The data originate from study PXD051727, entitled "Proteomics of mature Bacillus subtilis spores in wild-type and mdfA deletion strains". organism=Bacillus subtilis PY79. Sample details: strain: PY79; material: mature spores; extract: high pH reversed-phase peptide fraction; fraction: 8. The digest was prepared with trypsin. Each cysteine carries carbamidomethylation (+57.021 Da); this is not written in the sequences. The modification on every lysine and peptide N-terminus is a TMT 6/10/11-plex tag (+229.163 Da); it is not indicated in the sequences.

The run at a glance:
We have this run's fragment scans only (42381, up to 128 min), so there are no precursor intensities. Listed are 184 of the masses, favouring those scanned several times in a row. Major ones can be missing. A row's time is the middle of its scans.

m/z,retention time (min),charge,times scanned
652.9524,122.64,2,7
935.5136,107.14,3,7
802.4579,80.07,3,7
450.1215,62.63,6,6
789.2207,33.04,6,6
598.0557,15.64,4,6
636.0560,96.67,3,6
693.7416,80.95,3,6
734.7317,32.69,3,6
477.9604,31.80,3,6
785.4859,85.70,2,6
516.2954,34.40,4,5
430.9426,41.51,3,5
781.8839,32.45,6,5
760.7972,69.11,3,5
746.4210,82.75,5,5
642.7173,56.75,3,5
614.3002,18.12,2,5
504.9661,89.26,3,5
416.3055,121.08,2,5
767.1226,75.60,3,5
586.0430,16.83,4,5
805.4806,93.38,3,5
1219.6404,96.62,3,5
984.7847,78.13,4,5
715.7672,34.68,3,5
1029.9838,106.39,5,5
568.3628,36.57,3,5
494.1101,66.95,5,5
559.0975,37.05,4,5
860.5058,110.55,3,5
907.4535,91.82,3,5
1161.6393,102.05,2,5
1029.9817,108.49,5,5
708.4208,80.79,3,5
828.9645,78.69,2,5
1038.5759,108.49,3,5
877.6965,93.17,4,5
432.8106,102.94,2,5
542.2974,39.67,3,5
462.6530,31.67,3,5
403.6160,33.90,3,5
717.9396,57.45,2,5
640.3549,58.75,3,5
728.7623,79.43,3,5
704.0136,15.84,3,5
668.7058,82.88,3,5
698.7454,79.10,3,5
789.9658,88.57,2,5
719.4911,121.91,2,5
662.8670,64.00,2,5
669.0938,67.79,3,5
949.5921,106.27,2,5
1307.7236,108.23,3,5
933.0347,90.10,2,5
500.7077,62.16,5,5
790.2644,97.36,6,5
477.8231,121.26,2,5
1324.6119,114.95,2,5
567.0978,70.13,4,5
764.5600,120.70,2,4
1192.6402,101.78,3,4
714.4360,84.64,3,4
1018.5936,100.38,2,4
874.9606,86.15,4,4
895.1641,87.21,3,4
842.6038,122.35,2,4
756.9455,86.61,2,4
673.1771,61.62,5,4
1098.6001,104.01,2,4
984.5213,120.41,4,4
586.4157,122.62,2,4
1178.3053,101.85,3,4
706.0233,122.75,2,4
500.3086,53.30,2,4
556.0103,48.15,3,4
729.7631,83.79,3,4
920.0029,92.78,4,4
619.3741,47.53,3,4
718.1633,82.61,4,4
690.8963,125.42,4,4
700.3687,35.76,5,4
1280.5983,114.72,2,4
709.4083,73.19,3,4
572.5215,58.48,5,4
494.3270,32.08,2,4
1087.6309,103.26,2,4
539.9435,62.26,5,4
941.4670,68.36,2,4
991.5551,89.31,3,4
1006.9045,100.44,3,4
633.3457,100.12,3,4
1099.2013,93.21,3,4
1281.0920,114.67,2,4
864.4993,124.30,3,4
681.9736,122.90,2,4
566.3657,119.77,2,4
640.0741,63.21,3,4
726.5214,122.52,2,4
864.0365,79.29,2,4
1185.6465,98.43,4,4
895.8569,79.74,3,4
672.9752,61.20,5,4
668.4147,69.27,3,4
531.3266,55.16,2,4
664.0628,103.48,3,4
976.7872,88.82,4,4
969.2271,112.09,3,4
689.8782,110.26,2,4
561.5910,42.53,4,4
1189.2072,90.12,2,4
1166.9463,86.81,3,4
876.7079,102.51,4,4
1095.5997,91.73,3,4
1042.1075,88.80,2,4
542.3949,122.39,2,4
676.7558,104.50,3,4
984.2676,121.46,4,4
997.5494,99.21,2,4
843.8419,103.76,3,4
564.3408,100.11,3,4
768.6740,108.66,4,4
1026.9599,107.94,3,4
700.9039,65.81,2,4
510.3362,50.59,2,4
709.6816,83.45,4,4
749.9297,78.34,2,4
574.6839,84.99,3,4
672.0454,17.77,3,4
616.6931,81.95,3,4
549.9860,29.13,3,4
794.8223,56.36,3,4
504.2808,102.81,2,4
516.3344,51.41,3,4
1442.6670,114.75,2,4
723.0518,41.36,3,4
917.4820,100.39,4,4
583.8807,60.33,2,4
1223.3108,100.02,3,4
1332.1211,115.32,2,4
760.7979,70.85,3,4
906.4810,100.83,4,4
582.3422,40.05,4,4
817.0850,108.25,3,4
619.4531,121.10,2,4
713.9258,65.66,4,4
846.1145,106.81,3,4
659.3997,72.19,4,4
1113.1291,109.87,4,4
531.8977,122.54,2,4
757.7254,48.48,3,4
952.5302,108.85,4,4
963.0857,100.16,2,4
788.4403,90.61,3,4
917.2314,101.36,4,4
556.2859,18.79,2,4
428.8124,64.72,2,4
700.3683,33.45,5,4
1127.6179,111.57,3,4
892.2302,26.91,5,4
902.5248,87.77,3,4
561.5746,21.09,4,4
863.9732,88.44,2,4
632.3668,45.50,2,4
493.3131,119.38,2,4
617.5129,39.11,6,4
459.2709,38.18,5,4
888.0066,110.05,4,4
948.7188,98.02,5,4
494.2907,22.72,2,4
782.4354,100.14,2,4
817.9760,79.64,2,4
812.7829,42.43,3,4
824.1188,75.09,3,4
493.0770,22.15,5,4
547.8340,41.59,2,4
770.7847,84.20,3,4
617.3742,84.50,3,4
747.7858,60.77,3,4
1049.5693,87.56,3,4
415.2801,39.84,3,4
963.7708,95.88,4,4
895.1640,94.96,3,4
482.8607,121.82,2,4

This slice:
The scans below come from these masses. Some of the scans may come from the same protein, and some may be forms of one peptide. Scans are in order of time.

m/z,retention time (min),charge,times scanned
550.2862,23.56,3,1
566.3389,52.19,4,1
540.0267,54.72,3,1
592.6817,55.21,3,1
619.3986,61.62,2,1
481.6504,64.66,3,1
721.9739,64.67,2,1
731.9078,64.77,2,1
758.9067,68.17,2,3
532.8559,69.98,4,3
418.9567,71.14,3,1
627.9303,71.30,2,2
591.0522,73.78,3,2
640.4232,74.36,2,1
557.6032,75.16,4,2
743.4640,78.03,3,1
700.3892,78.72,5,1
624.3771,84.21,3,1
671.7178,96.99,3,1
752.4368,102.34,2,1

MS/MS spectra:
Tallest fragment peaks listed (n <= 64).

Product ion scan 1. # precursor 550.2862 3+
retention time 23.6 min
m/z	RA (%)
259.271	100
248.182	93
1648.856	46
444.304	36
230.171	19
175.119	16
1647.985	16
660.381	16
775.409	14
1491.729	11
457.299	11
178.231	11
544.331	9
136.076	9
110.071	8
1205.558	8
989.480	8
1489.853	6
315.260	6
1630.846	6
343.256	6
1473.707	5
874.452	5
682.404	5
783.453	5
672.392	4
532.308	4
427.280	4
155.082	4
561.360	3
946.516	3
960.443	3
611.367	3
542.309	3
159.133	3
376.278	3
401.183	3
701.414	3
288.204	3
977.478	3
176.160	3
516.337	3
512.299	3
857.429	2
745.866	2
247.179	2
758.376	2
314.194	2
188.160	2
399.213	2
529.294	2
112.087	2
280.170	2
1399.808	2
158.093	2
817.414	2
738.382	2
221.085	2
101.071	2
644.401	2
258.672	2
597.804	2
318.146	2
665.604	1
Fragment matches:
mz,ion
175.119,y1 +R
444.304,y3 +IR
280.170,y4^2 +D
660.381,y5 +T
775.409,y6 +D
977.478,y8 +SD
343.256,b1 +L
457.299,b2 +N
544.331,b3 +S
672.392,b4 +Q
874.452,b6 +SD
989.480,b7 +D
1205.558,b9 +TD
158.093,y1-17
314.194,y2-17
427.280,y3-17
542.309,y4-17
758.376,y6-17
960.443,y8-17
857.429,b6-17
315.260,a1
516.337,a3
1648.856,parent
101.071,immonium Q
112.087,immonium R-17
230.171,intact tag
Peptide: LNSQSDDTDIRR
Estimated confidence: very strong, 99%

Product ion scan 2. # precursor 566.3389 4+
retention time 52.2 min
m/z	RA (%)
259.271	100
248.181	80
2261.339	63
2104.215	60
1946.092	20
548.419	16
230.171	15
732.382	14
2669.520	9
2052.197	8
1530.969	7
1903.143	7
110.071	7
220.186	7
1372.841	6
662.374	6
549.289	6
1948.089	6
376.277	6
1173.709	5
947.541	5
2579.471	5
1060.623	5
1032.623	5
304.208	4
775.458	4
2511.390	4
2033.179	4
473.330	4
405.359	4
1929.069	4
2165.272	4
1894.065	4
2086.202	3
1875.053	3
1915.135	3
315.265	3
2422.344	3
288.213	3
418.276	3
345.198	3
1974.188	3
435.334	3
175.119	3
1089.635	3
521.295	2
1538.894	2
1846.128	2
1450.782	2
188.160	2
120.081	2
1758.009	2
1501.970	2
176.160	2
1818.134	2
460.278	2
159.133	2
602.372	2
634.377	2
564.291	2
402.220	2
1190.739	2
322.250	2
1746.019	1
Fragment matches:
mz,ion
175.119,y1 +R
564.291,y6
732.382,y8 +PA
1089.635,y9 +K
947.541,b4
1060.623,b5 +I
1173.709,b6 +L
1530.969,b7 +K
1846.128,b10 +PAF
1903.143,b11 +G
1974.188,b12 +A
1818.134,a10
120.081,immonium F
230.171,intact tag
Peptide: EKACILKPAFGAGGR
Estimated confidence: strong, 90%

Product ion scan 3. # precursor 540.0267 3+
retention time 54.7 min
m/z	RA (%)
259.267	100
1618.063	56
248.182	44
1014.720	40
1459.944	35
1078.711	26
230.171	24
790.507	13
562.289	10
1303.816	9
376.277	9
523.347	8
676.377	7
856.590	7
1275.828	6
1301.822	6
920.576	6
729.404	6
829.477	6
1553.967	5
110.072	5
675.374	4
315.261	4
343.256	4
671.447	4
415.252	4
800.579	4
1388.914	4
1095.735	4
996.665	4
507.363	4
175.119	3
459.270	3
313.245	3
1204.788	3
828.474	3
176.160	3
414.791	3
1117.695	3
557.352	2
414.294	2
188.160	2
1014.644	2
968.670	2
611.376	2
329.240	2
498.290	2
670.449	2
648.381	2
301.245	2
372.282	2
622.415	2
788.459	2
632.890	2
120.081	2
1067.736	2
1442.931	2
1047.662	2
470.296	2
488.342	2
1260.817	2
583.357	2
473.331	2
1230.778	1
Fragment matches:
mz,ion
376.277,y1 +K
523.347,y2 +F
622.415,y3 +V
790.507,y5 +PA
1204.788,y7 +GK
1275.828,y8 +A
343.256,b1 +L
414.294,b2 +A
414.791,b4^2 +GK
996.665,b6 +PA
1095.735,b7 +V
1078.711,b7-17
315.261,a1
968.670,a6
1067.736,a7
1618.063,parent
120.081,immonium F
230.171,intact tag
Peptide: LAGKPAVFK
Estimated confidence: very strong, 99%

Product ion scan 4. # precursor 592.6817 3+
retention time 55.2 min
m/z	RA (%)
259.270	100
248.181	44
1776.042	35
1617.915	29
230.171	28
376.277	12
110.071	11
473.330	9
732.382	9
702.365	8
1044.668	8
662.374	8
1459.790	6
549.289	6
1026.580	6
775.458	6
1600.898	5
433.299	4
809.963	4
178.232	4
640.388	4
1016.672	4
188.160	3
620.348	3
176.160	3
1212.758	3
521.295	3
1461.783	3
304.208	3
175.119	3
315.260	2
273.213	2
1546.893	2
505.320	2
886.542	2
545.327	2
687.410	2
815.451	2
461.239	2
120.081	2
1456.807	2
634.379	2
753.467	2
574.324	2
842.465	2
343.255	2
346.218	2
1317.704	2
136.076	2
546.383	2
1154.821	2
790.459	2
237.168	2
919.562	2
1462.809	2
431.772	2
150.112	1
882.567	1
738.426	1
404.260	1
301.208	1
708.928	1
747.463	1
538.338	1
Compared with scan 2, this peptide measures about 486.30 Da lighter. The peaks in common include scan 2's y1 and y8. Shifted by that mass: scan 2's b4 to 461.239 (b2 here), b5 to 574.324 (b3 here), b6 to 687.410 (b4 here), b7 to 1044.668 (b5 here).
Fragment matches:
mz,ion
175.119,y1 +R
732.382,y8
545.327,y9^2 +K
738.426,y12^2 +CIL
301.208,b1 +A
461.239,b2 +C
574.324,b3 +I
687.410,b4 +L
1044.668,b5 +K
1212.758,b7 +PA
708.928,b9^2 +FG
273.213,a1
1016.672,a5
1776.042,parent
120.081,immonium F
230.171,intact tag
Peptide: ACILKPAFGAGGR
Estimated confidence: strong, 90%

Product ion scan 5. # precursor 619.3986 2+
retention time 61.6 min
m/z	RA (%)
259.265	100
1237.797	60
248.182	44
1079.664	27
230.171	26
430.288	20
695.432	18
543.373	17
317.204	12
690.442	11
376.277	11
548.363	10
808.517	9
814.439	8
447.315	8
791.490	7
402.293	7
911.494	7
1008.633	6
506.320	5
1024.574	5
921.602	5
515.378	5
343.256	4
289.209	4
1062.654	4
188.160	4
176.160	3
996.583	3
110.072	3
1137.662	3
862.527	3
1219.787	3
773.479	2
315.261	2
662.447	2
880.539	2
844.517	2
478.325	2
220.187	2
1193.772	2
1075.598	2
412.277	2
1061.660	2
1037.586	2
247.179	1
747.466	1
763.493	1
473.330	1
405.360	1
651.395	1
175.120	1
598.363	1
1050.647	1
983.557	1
Fragment matches:
mz,ion
376.277,y1 +K
447.315,y2 +A
548.363,y3 +T
695.432,y4 +F
808.517,y5 +I
921.602,y6 +L
317.204,b1 +S
430.288,b2 +L
543.373,b3 +I
690.442,b4 +F
791.490,b5 +T
862.527,b6 +A
412.277,b2-18
773.479,b5-18
844.517,b6-18
289.209,a1
402.293,a2
515.378,a3
662.447,a4
763.493,a5
1237.797,parent
230.171,intact tag
Peptide: SLIFTAK
Estimated confidence: strong, 90%
Other candidates: SILFTAK (very weak, 5%)
The I/L forms fit the peaks equally well.

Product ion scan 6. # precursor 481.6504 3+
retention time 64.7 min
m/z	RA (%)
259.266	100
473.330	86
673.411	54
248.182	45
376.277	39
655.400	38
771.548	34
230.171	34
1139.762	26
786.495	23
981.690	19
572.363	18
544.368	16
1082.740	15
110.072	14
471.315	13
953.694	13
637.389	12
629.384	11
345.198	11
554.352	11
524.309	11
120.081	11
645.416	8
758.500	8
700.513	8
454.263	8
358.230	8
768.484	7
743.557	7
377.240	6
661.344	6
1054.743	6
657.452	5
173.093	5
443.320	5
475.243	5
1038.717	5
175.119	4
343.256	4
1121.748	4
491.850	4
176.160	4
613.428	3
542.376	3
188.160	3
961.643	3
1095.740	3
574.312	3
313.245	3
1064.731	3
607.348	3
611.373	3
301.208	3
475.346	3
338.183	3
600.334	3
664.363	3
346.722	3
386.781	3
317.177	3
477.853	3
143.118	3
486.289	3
Fragment matches:
mz,ion
376.277,y1 +K
473.330,y2 +P
544.368,y3 +A
657.452,y4 +I
301.208,b1 +A
358.230,b2 +G
471.315,b3 +L
572.363,b4 +T
673.411,b5 +T
786.495,b6 +I
554.352,b4-18
655.400,b5-18
768.484,b6-18
443.320,a3
645.416,a5
758.500,a6
230.171,intact tag
Peptide: AGLTTIIAPK
Estimated confidence: very strong, 99%

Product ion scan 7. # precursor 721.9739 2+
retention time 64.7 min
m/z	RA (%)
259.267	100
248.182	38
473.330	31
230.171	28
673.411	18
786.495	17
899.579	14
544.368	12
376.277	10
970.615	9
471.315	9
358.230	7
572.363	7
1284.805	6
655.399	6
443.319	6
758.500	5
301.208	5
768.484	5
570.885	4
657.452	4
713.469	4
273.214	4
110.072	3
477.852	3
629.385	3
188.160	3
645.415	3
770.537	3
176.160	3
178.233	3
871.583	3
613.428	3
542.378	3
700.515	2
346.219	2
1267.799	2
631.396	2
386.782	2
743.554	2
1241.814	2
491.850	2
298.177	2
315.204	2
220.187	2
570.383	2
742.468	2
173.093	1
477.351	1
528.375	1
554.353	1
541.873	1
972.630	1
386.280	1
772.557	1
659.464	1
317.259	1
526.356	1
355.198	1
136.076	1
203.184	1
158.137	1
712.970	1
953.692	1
Same neutral mass as scan 6, in a different charge state and at about the same time. The peaks in common include that scan's b3, b4, b5, b6, y1, y2, y3 and y4.
Fragment matches:
mz,ion
376.277,y1 +K
473.330,y2 +P
544.368,y3 +A
657.452,y4 +I
770.537,y5 +I
871.583,y6 +T
972.630,y7 +T
301.208,b1 +A
358.230,b2 +G
471.315,b3 +L
572.363,b4 +T
673.411,b5 +T
786.495,b6 +I
899.579,b7 +I
970.615,b8 +A
526.356,y3-18
554.353,b4-18
655.399,b5-18
768.484,b6-18
273.214,a1
443.319,a3
645.415,a5
758.500,a6
712.970,parent-18^2
230.171,intact tag
Peptide: AGLTTIIAPK
Estimated confidence: very strong, 99%

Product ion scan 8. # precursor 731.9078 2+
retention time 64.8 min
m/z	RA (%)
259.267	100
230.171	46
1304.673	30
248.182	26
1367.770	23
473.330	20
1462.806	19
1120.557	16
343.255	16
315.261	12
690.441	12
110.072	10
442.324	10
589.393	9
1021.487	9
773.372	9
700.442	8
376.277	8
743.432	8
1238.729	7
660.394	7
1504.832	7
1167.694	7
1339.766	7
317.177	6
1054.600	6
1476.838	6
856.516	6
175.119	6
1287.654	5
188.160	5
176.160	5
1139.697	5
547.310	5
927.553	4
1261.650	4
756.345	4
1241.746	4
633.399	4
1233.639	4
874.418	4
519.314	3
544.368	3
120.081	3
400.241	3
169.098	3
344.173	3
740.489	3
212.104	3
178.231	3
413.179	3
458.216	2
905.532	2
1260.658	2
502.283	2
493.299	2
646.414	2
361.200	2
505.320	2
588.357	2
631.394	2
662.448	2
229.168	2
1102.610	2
Fragment matches:
mz,ion
175.119,y1 +R
361.200,y2 +W
773.372,y6
874.418,y7 +T
1021.487,y8 +F
1120.557,y9 +V
343.255,b1 +I
442.324,b2 +V
589.393,b3 +F
690.441,b4 +T
1102.610,b8
344.173,y2-17
458.216,y3-17
756.345,y6-17
315.261,a1
662.448,a4
1462.806,parent
413.179,int(PNSN)
120.081,immonium F
230.171,intact tag
Peptide: IVFTPNSNWR
Estimated confidence: strong, 90%

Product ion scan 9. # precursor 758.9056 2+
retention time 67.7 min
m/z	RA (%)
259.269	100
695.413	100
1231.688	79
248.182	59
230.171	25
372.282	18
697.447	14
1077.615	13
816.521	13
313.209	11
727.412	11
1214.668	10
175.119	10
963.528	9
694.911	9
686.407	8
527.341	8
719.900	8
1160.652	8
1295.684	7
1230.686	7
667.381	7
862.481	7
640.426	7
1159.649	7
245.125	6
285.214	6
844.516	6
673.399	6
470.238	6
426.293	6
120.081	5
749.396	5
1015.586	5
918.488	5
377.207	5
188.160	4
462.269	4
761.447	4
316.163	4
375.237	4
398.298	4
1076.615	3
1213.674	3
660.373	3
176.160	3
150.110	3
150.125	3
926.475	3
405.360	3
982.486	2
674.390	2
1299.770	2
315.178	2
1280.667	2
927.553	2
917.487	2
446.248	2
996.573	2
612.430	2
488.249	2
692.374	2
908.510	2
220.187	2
Fragment matches:
mz,ion
175.119,y1 +R
375.237,y3 +LS
462.269,y4 +S
926.475,y8
377.207,b1 +M[+15.9949]
761.447,b5
908.510,b6 +F
245.125,y2-17
692.374,y6-64
749.396,y7-64
862.481,y8-64
963.528,y9-64
1076.615,y10-64
426.293,b2-64
527.341,b3-64
640.426,b4-64
686.407,b4-18
697.447,b5-64
844.516,b6-64
120.081,immonium F
230.171,intact tag
Peptide: M[+15.9949]ITLGFM[+15.9949]SLSR
Estimated confidence: strong, 90%

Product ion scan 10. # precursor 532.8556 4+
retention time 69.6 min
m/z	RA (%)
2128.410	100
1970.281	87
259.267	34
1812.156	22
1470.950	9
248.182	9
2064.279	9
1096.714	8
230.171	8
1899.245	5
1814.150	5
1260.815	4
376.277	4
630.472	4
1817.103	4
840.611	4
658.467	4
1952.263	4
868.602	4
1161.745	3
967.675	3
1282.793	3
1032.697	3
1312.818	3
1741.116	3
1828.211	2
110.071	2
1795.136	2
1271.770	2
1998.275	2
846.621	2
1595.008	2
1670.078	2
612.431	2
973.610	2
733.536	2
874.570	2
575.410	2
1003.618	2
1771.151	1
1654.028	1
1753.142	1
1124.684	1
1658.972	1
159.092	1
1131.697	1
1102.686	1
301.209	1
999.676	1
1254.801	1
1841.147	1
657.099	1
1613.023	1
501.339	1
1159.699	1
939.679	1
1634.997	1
Fragment matches:
mz,ion
376.277,y1 +K
733.536,y2 +K
846.621,y3 +L
1032.697,y4 +W
1161.745,y5 +E
1260.815,y6 +V
1470.950,y8 +PI
1828.211,y9 +K
301.209,b1 +A
658.467,b2 +K
868.602,b4 +PI
967.675,b5 +V
1096.714,b6 +E
1282.793,b7 +W
1753.142,b9 +LK
630.472,a2
840.611,a4
939.679,a5
1254.801,a7
2128.410,parent
159.092,immonium W
230.171,intact tag
Peptide: AKPIVEWLKK
Estimated confidence: very strong, 99%

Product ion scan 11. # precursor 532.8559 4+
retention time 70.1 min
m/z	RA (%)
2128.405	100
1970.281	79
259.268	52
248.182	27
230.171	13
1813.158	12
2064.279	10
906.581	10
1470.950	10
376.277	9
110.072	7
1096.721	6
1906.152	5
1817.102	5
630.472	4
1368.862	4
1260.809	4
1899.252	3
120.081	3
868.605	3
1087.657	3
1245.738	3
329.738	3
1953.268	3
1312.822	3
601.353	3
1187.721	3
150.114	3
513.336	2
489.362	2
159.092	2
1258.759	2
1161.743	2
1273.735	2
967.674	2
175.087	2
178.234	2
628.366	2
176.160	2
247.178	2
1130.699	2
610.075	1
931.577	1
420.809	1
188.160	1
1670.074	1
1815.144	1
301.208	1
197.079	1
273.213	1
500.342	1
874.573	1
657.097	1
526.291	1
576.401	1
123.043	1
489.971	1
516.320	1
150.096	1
Same precursor as scan 10. Recurring here: that scan's b1, b4, b5, b6, y1, y5, y6 and y8.
Fragment matches:
mz,ion
376.277,y1 +K
1161.743,y5
1260.809,y6 +V
1470.950,y8 +PI
610.075,y9^3 +K
301.208,b1 +A
329.738,b2^2 +K
868.605,b4 +PI
967.674,b5 +V
1096.721,b6 +E
273.213,a1
630.472,a2
2128.405,parent
159.092,immonium W
230.171,intact tag
Peptide: AKPIVEWLKK
Estimated confidence: strong, 90%

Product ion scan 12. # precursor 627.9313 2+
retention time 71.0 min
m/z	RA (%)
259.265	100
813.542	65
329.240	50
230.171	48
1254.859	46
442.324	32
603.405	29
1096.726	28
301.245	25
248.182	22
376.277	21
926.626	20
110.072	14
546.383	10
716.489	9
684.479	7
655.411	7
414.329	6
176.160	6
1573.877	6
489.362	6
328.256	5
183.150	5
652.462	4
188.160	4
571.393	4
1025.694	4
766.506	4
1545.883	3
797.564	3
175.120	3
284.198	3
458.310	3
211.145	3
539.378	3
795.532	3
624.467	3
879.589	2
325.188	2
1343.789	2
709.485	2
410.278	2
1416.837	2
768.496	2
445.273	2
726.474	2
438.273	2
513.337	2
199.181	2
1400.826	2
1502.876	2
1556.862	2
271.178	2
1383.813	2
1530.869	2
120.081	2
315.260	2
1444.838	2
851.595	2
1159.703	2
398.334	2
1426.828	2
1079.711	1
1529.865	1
Fragment matches:
mz,ion
376.277,y1 +K
489.362,y2 +L
546.383,y3 +G
603.405,y4 +G
716.489,y5 +I
813.542,y6 +P
926.626,y7 +L
329.240,b1 +V
442.324,b2 +L
539.378,b3 +P
652.462,b4 +I
709.485,b5 +G
766.506,b6 +G
879.589,b7 +L
301.245,a1
414.329,a2
624.467,a4
851.595,a7
1254.859,parent
183.150,int(LP-28)
211.145,int(LP)
325.188,int(PIGG)
438.273,int(PIGGL)
230.171,intact tag
Peptide: VLPIGGLK
Estimated confidence: very strong, 99%

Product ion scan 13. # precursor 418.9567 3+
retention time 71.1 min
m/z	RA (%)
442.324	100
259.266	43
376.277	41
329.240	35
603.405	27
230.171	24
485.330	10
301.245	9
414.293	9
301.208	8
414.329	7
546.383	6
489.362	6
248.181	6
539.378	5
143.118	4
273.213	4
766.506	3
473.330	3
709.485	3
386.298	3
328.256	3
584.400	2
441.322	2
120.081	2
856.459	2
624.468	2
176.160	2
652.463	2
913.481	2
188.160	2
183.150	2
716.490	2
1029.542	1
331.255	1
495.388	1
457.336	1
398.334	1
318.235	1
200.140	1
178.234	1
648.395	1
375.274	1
Same neutral mass as scan 12, in a different charge state and at about the same time. The peaks in common include scan 12's b4, b5, b6, y1, y2, y3, y4 and y5.
Fragment matches:
mz,ion
376.277,y1 +K
489.362,y2 +L
546.383,y3 +G
603.405,y4 +G
716.490,y5 +I
329.240,b1 +V
442.324,b2 +L
539.378,b3 +P
652.463,b4 +I
709.485,b5 +G
766.506,b6 +G
301.245,a1
414.329,a2
624.468,a4
230.171,intact tag
Peptide: VLPIGGLK
Estimated confidence: very strong, 99%

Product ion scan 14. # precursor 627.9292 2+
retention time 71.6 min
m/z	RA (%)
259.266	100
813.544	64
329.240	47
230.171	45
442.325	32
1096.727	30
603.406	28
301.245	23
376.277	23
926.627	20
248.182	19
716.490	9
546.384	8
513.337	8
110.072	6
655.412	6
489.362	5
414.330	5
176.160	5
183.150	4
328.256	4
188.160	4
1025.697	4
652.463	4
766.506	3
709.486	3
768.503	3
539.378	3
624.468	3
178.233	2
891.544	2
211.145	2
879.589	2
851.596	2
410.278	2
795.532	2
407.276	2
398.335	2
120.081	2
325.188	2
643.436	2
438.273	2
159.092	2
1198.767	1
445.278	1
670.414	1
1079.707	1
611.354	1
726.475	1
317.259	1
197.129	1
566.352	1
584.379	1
Same precursor as scan 12. Recurring here: that scan's b7, y1, y2, y3, y4, y5, y6 and y7.
Fragment matches:
mz,ion
376.277,y1 +K
489.362,y2 +L
546.384,y3 +G
603.406,y4 +G
716.490,y5 +I
813.544,y6 +P
407.276,y6^2
926.627,y7 +L
329.240,b1 +V
442.325,b2 +L
539.378,b3 +P
652.463,b4 +I
709.486,b5 +G
766.506,b6 +G
879.589,b7 +L
301.245,a1
414.330,a2
624.468,a4
851.596,a7
183.150,int(LP-28)
211.145,int(LP)
325.188,int(PIGG)
438.273,int(PIGGL)
230.171,intact tag
Peptide: VLPIGGLK
Estimated confidence: very strong, 99%

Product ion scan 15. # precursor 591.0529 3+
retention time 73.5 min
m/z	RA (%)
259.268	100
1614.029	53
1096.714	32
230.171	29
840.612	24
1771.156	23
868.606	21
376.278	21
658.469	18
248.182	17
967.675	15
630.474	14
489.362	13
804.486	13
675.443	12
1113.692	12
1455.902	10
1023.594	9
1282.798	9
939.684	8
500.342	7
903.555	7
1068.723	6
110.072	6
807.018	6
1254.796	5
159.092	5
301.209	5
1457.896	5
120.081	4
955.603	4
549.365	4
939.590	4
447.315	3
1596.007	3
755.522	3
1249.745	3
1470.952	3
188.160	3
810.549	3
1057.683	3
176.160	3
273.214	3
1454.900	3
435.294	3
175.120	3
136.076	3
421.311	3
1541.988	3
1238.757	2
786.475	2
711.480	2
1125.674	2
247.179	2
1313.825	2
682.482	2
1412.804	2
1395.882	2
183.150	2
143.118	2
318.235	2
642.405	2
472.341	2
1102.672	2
Against scan 10, the neutral mass is about 357.26 Da lighter. The peaks in common include that scan's b1, b2, b4, b5, b6, b7 and y1. Shifted by that mass: that scan's b9 to 1395.882 (b8 here), y3 to 489.362 (y2 here), y4 to 675.443 (y3 here), y5 to 804.486 (y4 here), y6 to 903.555 (y5 here).
Fragment matches:
mz,ion
376.278,y1 +K
489.362,y2 +L
675.443,y3 +W
804.486,y4 +E
903.555,y5 +V
1113.692,y7 +PI
1470.952,y8 +K
301.209,b1 +A
658.469,b2 +K
755.522,b3 +P
868.606,b4 +I
967.675,b5 +V
1096.714,b6 +E
1282.798,b7 +W
1395.882,b8 +L
786.475,y4-18
273.214,a1
630.474,a2
840.612,a4
939.684,a5
1068.723,a6
1254.796,a7
1771.156,parent
159.092,immonium W
230.171,intact tag
Peptide: AKPIVEWLK
Estimated confidence: very strong, 99%

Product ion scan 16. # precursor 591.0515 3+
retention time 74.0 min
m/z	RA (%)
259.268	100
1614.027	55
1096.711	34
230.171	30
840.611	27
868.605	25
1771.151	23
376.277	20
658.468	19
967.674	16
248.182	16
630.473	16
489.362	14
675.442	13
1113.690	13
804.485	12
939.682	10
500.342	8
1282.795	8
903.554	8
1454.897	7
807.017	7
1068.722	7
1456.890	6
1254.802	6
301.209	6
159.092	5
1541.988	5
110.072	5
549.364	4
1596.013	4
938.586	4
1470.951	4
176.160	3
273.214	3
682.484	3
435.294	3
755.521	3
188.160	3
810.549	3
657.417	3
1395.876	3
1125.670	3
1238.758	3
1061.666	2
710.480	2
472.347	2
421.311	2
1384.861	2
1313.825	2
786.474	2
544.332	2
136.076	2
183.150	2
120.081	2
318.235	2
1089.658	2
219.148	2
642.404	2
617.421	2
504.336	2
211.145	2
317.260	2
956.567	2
The same precursor as scan 15. Recurring here: that scan's b8, y1, y2, y3, y4, y5, y7 and y8.
Fragment matches:
mz,ion
376.277,y1 +K
489.362,y2 +L
675.442,y3 +W
804.485,y4 +E
903.554,y5 +V
1113.690,y7 +PI
1470.951,y8 +K
301.209,b1 +A
658.468,b2 +K
755.521,b3 +P
868.605,b4 +I
967.674,b5 +V
1096.711,b6 +E
1282.795,b7 +W
1395.876,b8 +L
786.474,y4-18
273.214,a1
630.473,a2
840.611,a4
939.682,a5
1068.722,a6
1254.802,a7
1771.151,parent
159.092,immonium W
230.171,intact tag
Peptide: AKPIVEWLK
Estimated confidence: very strong, 99%

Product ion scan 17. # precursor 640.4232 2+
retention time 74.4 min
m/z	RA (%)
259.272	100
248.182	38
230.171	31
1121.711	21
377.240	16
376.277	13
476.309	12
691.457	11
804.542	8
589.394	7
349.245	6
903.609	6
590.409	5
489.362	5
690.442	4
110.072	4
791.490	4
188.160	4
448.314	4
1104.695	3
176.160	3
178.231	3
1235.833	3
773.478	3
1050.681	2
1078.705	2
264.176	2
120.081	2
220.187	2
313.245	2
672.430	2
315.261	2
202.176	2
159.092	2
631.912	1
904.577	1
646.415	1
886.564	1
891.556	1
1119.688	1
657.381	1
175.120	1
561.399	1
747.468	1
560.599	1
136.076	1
Fragment matches:
mz,ion
376.277,y1 +K
489.362,y2 +L
590.409,y3 +T
691.457,y4 +T
804.542,y5 +L
903.609,y6 +V
377.240,b1 +F
476.309,b2 +V
589.394,b3 +L
690.442,b4 +T
791.490,b5 +T
904.577,b6 +L
672.430,b4-18
773.478,b5-18
886.564,b6-18
349.245,a1
448.314,a2
561.399,a3
631.912,parent-17^2
120.081,immonium F
230.171,intact tag
Peptide: FVLTTLK
Estimated confidence: very strong, 99%

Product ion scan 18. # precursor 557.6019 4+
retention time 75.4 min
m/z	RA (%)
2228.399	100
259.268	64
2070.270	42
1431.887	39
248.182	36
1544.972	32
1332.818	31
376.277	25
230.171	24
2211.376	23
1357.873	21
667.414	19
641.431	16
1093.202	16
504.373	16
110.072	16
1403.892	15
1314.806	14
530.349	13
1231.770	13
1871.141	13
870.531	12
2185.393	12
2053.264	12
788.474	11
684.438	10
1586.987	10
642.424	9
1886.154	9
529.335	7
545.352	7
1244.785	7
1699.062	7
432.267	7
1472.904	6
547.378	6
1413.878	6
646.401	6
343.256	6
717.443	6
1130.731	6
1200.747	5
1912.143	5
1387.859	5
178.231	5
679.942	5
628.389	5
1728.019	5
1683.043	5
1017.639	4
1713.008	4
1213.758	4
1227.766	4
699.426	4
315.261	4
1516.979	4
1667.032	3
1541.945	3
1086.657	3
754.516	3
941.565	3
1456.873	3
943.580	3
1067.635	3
Fragment matches:
mz,ion
376.277,y1 +K
1130.731,y6
1244.785,y7 +N
1357.873,y8 +I
1472.904,y9 +D
1699.062,y11 +IL
343.256,b1 +I
529.335,b2 +W
642.424,b3 +I
870.531,b5 +LD
1541.945,b9
1227.766,y7-17
315.261,a1
230.171,intact tag
Peptide: IWILDINSKPGRK
Estimated confidence: strong, 90%

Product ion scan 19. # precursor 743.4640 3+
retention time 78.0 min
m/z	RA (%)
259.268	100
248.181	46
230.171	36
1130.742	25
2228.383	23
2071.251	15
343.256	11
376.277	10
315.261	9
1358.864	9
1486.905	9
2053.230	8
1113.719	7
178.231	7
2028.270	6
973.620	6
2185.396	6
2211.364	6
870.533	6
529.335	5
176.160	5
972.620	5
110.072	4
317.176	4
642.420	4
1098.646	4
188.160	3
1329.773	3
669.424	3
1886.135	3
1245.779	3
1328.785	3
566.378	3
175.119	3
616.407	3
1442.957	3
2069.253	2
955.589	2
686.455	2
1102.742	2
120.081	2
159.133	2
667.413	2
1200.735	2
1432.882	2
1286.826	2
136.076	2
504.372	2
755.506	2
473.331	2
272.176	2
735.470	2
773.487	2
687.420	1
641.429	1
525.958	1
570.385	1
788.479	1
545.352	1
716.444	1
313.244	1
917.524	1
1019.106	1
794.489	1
Relative to scan 18, this peptide measures about 0.99 Da heavier. Recurring here: scan 18's b1, b2, b3, b5, y1 and y6. Moved by the same mass: scan 18's y7 to 1245.779, y8 to 1358.864.
Fragment matches:
mz,ion
376.277,y1 +K
686.455,y4 +PGR
1130.742,y6 +SK
1245.779,y7 +N[+0.9840]
1358.864,y8 +I
1886.135,y12
343.256,b1 +I
529.335,b2 +W
642.420,b3 +I
755.506,b4 +L
870.533,b5 +D
1098.646,b7 +IN[+0.9840]
669.424,y4-17
1113.719,y6-17
315.261,a1
2228.383,parent
230.171,intact tag
Peptide: IWILDIN[+0.9840]SKPGRK
Estimated confidence: very strong, 99%

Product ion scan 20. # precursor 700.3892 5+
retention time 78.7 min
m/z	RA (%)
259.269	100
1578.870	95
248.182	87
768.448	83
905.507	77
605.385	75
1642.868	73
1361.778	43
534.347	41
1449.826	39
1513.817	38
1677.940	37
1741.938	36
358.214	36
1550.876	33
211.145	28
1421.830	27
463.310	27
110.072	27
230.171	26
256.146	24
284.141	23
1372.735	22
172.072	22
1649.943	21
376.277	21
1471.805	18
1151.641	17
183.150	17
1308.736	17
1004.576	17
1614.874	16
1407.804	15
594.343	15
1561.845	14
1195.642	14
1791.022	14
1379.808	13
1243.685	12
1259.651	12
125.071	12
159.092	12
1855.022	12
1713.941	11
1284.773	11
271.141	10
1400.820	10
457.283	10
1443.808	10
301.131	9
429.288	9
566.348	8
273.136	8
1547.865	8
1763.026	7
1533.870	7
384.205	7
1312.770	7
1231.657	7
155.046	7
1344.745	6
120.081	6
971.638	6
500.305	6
Fragment matches: nothing assigned
Peptide: no confident match

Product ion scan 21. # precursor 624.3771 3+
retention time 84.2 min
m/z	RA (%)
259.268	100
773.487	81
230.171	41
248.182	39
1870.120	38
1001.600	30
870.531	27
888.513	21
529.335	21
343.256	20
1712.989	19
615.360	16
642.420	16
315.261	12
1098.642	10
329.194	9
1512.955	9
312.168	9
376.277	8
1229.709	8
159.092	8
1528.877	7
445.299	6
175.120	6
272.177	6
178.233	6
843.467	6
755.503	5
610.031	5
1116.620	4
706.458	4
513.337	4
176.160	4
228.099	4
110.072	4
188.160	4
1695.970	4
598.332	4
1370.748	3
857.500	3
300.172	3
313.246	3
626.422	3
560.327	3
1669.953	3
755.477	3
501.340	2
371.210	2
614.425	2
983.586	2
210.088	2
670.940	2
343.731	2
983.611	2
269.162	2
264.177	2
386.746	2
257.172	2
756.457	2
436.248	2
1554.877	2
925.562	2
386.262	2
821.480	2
Against scan 19, this peptide measures about 357.26 Da lighter. The peaks in common include that scan's b1, b2, b3, b4, b5 and b7. Moved by the same mass: scan 19's y4 to 329.194 (y3 here), y6 to 773.487 (y5 here), y7 to 888.513 (y6 here), y8 to 1001.600 (y7 here), y12 to 1528.877 (y11 here).
Fragment matches:
mz,ion
175.120,y1 +R
329.194,y3 +PG
343.731,y4^2 +K
773.487,y5 +S
888.513,y6 +N[+0.9840]
1001.600,y7 +I
1116.620,y8 +D
1229.709,y9 +L
615.360,y9^2
1528.877,y11 +WI
343.256,b1 +I
529.335,b2 +W
642.420,b3 +I
755.503,b4 +L
870.531,b5 +D
983.611,b6 +I
1098.642,b7 +N[+0.9840]
312.168,y3-17
755.477,y5-18
756.457,y5-17
436.248,y6-17^2
983.586,y7-18
315.261,a1
501.340,a2
614.425,a3
272.177,int(WI-28)
300.172,int(WI)
445.299,int(SK)
560.327,int(N[+0.9840]SK)
159.092,immonium W
230.171,intact tag
Peptide: IWILDIN[+0.9840]SKPGR
Estimated confidence: very strong, 99%

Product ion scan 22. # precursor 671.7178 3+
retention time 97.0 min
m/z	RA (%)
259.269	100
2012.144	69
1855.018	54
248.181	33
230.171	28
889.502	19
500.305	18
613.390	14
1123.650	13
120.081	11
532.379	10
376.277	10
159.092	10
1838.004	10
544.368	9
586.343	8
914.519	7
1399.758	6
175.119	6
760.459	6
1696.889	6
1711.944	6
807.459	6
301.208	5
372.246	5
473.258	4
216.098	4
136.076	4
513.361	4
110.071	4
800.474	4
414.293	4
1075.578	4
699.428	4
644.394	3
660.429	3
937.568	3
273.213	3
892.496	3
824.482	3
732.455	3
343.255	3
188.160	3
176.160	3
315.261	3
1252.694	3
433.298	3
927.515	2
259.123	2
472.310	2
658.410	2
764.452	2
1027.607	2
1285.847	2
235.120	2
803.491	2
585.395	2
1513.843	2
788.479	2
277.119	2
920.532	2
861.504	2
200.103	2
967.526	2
Fragment matches:
mz,ion
175.119,y1 +R
532.379,y2 +K
824.482,y4 +YE
937.568,y5 +L
1123.650,y6 +W
1252.694,y7 +E
1399.758,y8 +F
1711.944,y11 +AQI
301.208,b1 +A
372.246,b2 +A
500.305,b3 +Q
613.390,b4 +I
760.459,b5 +F
889.502,b6 +E
1075.578,b7 +W
644.394,y3-17
807.459,y4-17
273.213,a1
472.310,a3
585.395,a4
861.504,a6
2012.144,parent
120.081,immonium F
136.076,immonium Y
159.092,immonium W
230.171,intact tag
Peptide: AAQIFEWLYEKR as its M+1 isotope
Estimated confidence: very strong, 99%

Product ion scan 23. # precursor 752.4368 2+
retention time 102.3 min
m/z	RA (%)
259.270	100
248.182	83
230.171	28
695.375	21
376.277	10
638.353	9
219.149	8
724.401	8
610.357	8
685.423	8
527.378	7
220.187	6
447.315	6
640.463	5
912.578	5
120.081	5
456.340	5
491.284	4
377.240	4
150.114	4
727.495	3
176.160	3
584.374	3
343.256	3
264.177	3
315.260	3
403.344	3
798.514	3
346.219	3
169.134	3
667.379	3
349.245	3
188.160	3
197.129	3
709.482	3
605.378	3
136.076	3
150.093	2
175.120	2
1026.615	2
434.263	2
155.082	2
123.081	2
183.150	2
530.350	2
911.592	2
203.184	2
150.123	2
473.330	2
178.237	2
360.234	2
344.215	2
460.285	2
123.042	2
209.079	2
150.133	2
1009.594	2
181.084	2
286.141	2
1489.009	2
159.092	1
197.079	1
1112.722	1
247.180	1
Fragment matches: nothing assigned
Peptide: unknown

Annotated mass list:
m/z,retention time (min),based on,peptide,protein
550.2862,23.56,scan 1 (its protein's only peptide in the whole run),LNSQSDDTDIRR,atpC (rests on one peptide)
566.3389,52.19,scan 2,EKACILKPAFGAGGR,yheC
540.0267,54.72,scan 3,LAGKPAVFK,tig
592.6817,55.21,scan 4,ACILKPAFGAGGR,yheC
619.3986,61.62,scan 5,SLIFTAK,tig
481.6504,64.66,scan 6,AGLTTIIAPK,lon1
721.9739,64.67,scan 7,AGLTTIIAPK,lon1
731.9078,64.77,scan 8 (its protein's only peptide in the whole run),IVFTPNSNWR,xylR (rests on one peptide)
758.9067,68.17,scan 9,M[+15.9949]ITLGFM[+15.9949]SLSR,yheC
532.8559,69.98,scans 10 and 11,AKPIVEWLKK,yheC
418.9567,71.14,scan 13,VLPIGGLK,lon1
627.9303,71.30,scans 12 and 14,VLPIGGLK,lon1
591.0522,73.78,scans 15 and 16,AKPIVEWLK,yheC
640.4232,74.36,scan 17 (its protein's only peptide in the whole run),FVLTTLK,rlmN (rests on one peptide)
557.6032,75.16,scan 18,IWILDINSKPGRK,yheC
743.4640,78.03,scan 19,IWILDIN[+0.9840]SKPGRK,yheC
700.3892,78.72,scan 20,unassigned,-
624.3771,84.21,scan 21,IWILDIN[+0.9840]SKPGR,yheC
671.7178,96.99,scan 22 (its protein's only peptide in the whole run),AAQIFEWLYEKR as its M+1 isotope,rlmN (rests on one peptide)
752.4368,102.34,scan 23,unassigned,-

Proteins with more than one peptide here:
- Scans 2, 4, 9, 10, 11, 15, 16, 18, 19 and 21: 7 peptides of Endospore coat-associated protein YheC (yheC, O07544). These scans cover residues 1-11, 85-94, 144-158 and 313-325 of its 363 residues.
- Scans 3 and 5: 2 peptides of Trigger factor (tig, P80698). These scans cover residues 103-109 and 228-236 of its 424 residues.
- Scans 6, 7, 12, 13 and 14: 2 peptides of Lon protease 1 (lon1, P37945). These scans cover residues 711-718 and 727-736 of its 774 residues.
- Scans 17 and 22: 2 peptides of Probable dual-specificity RNA methyltransferase RlmN (rlmN, O34617). These scans cover residues 42-53 and 75-81 of its 363 residues.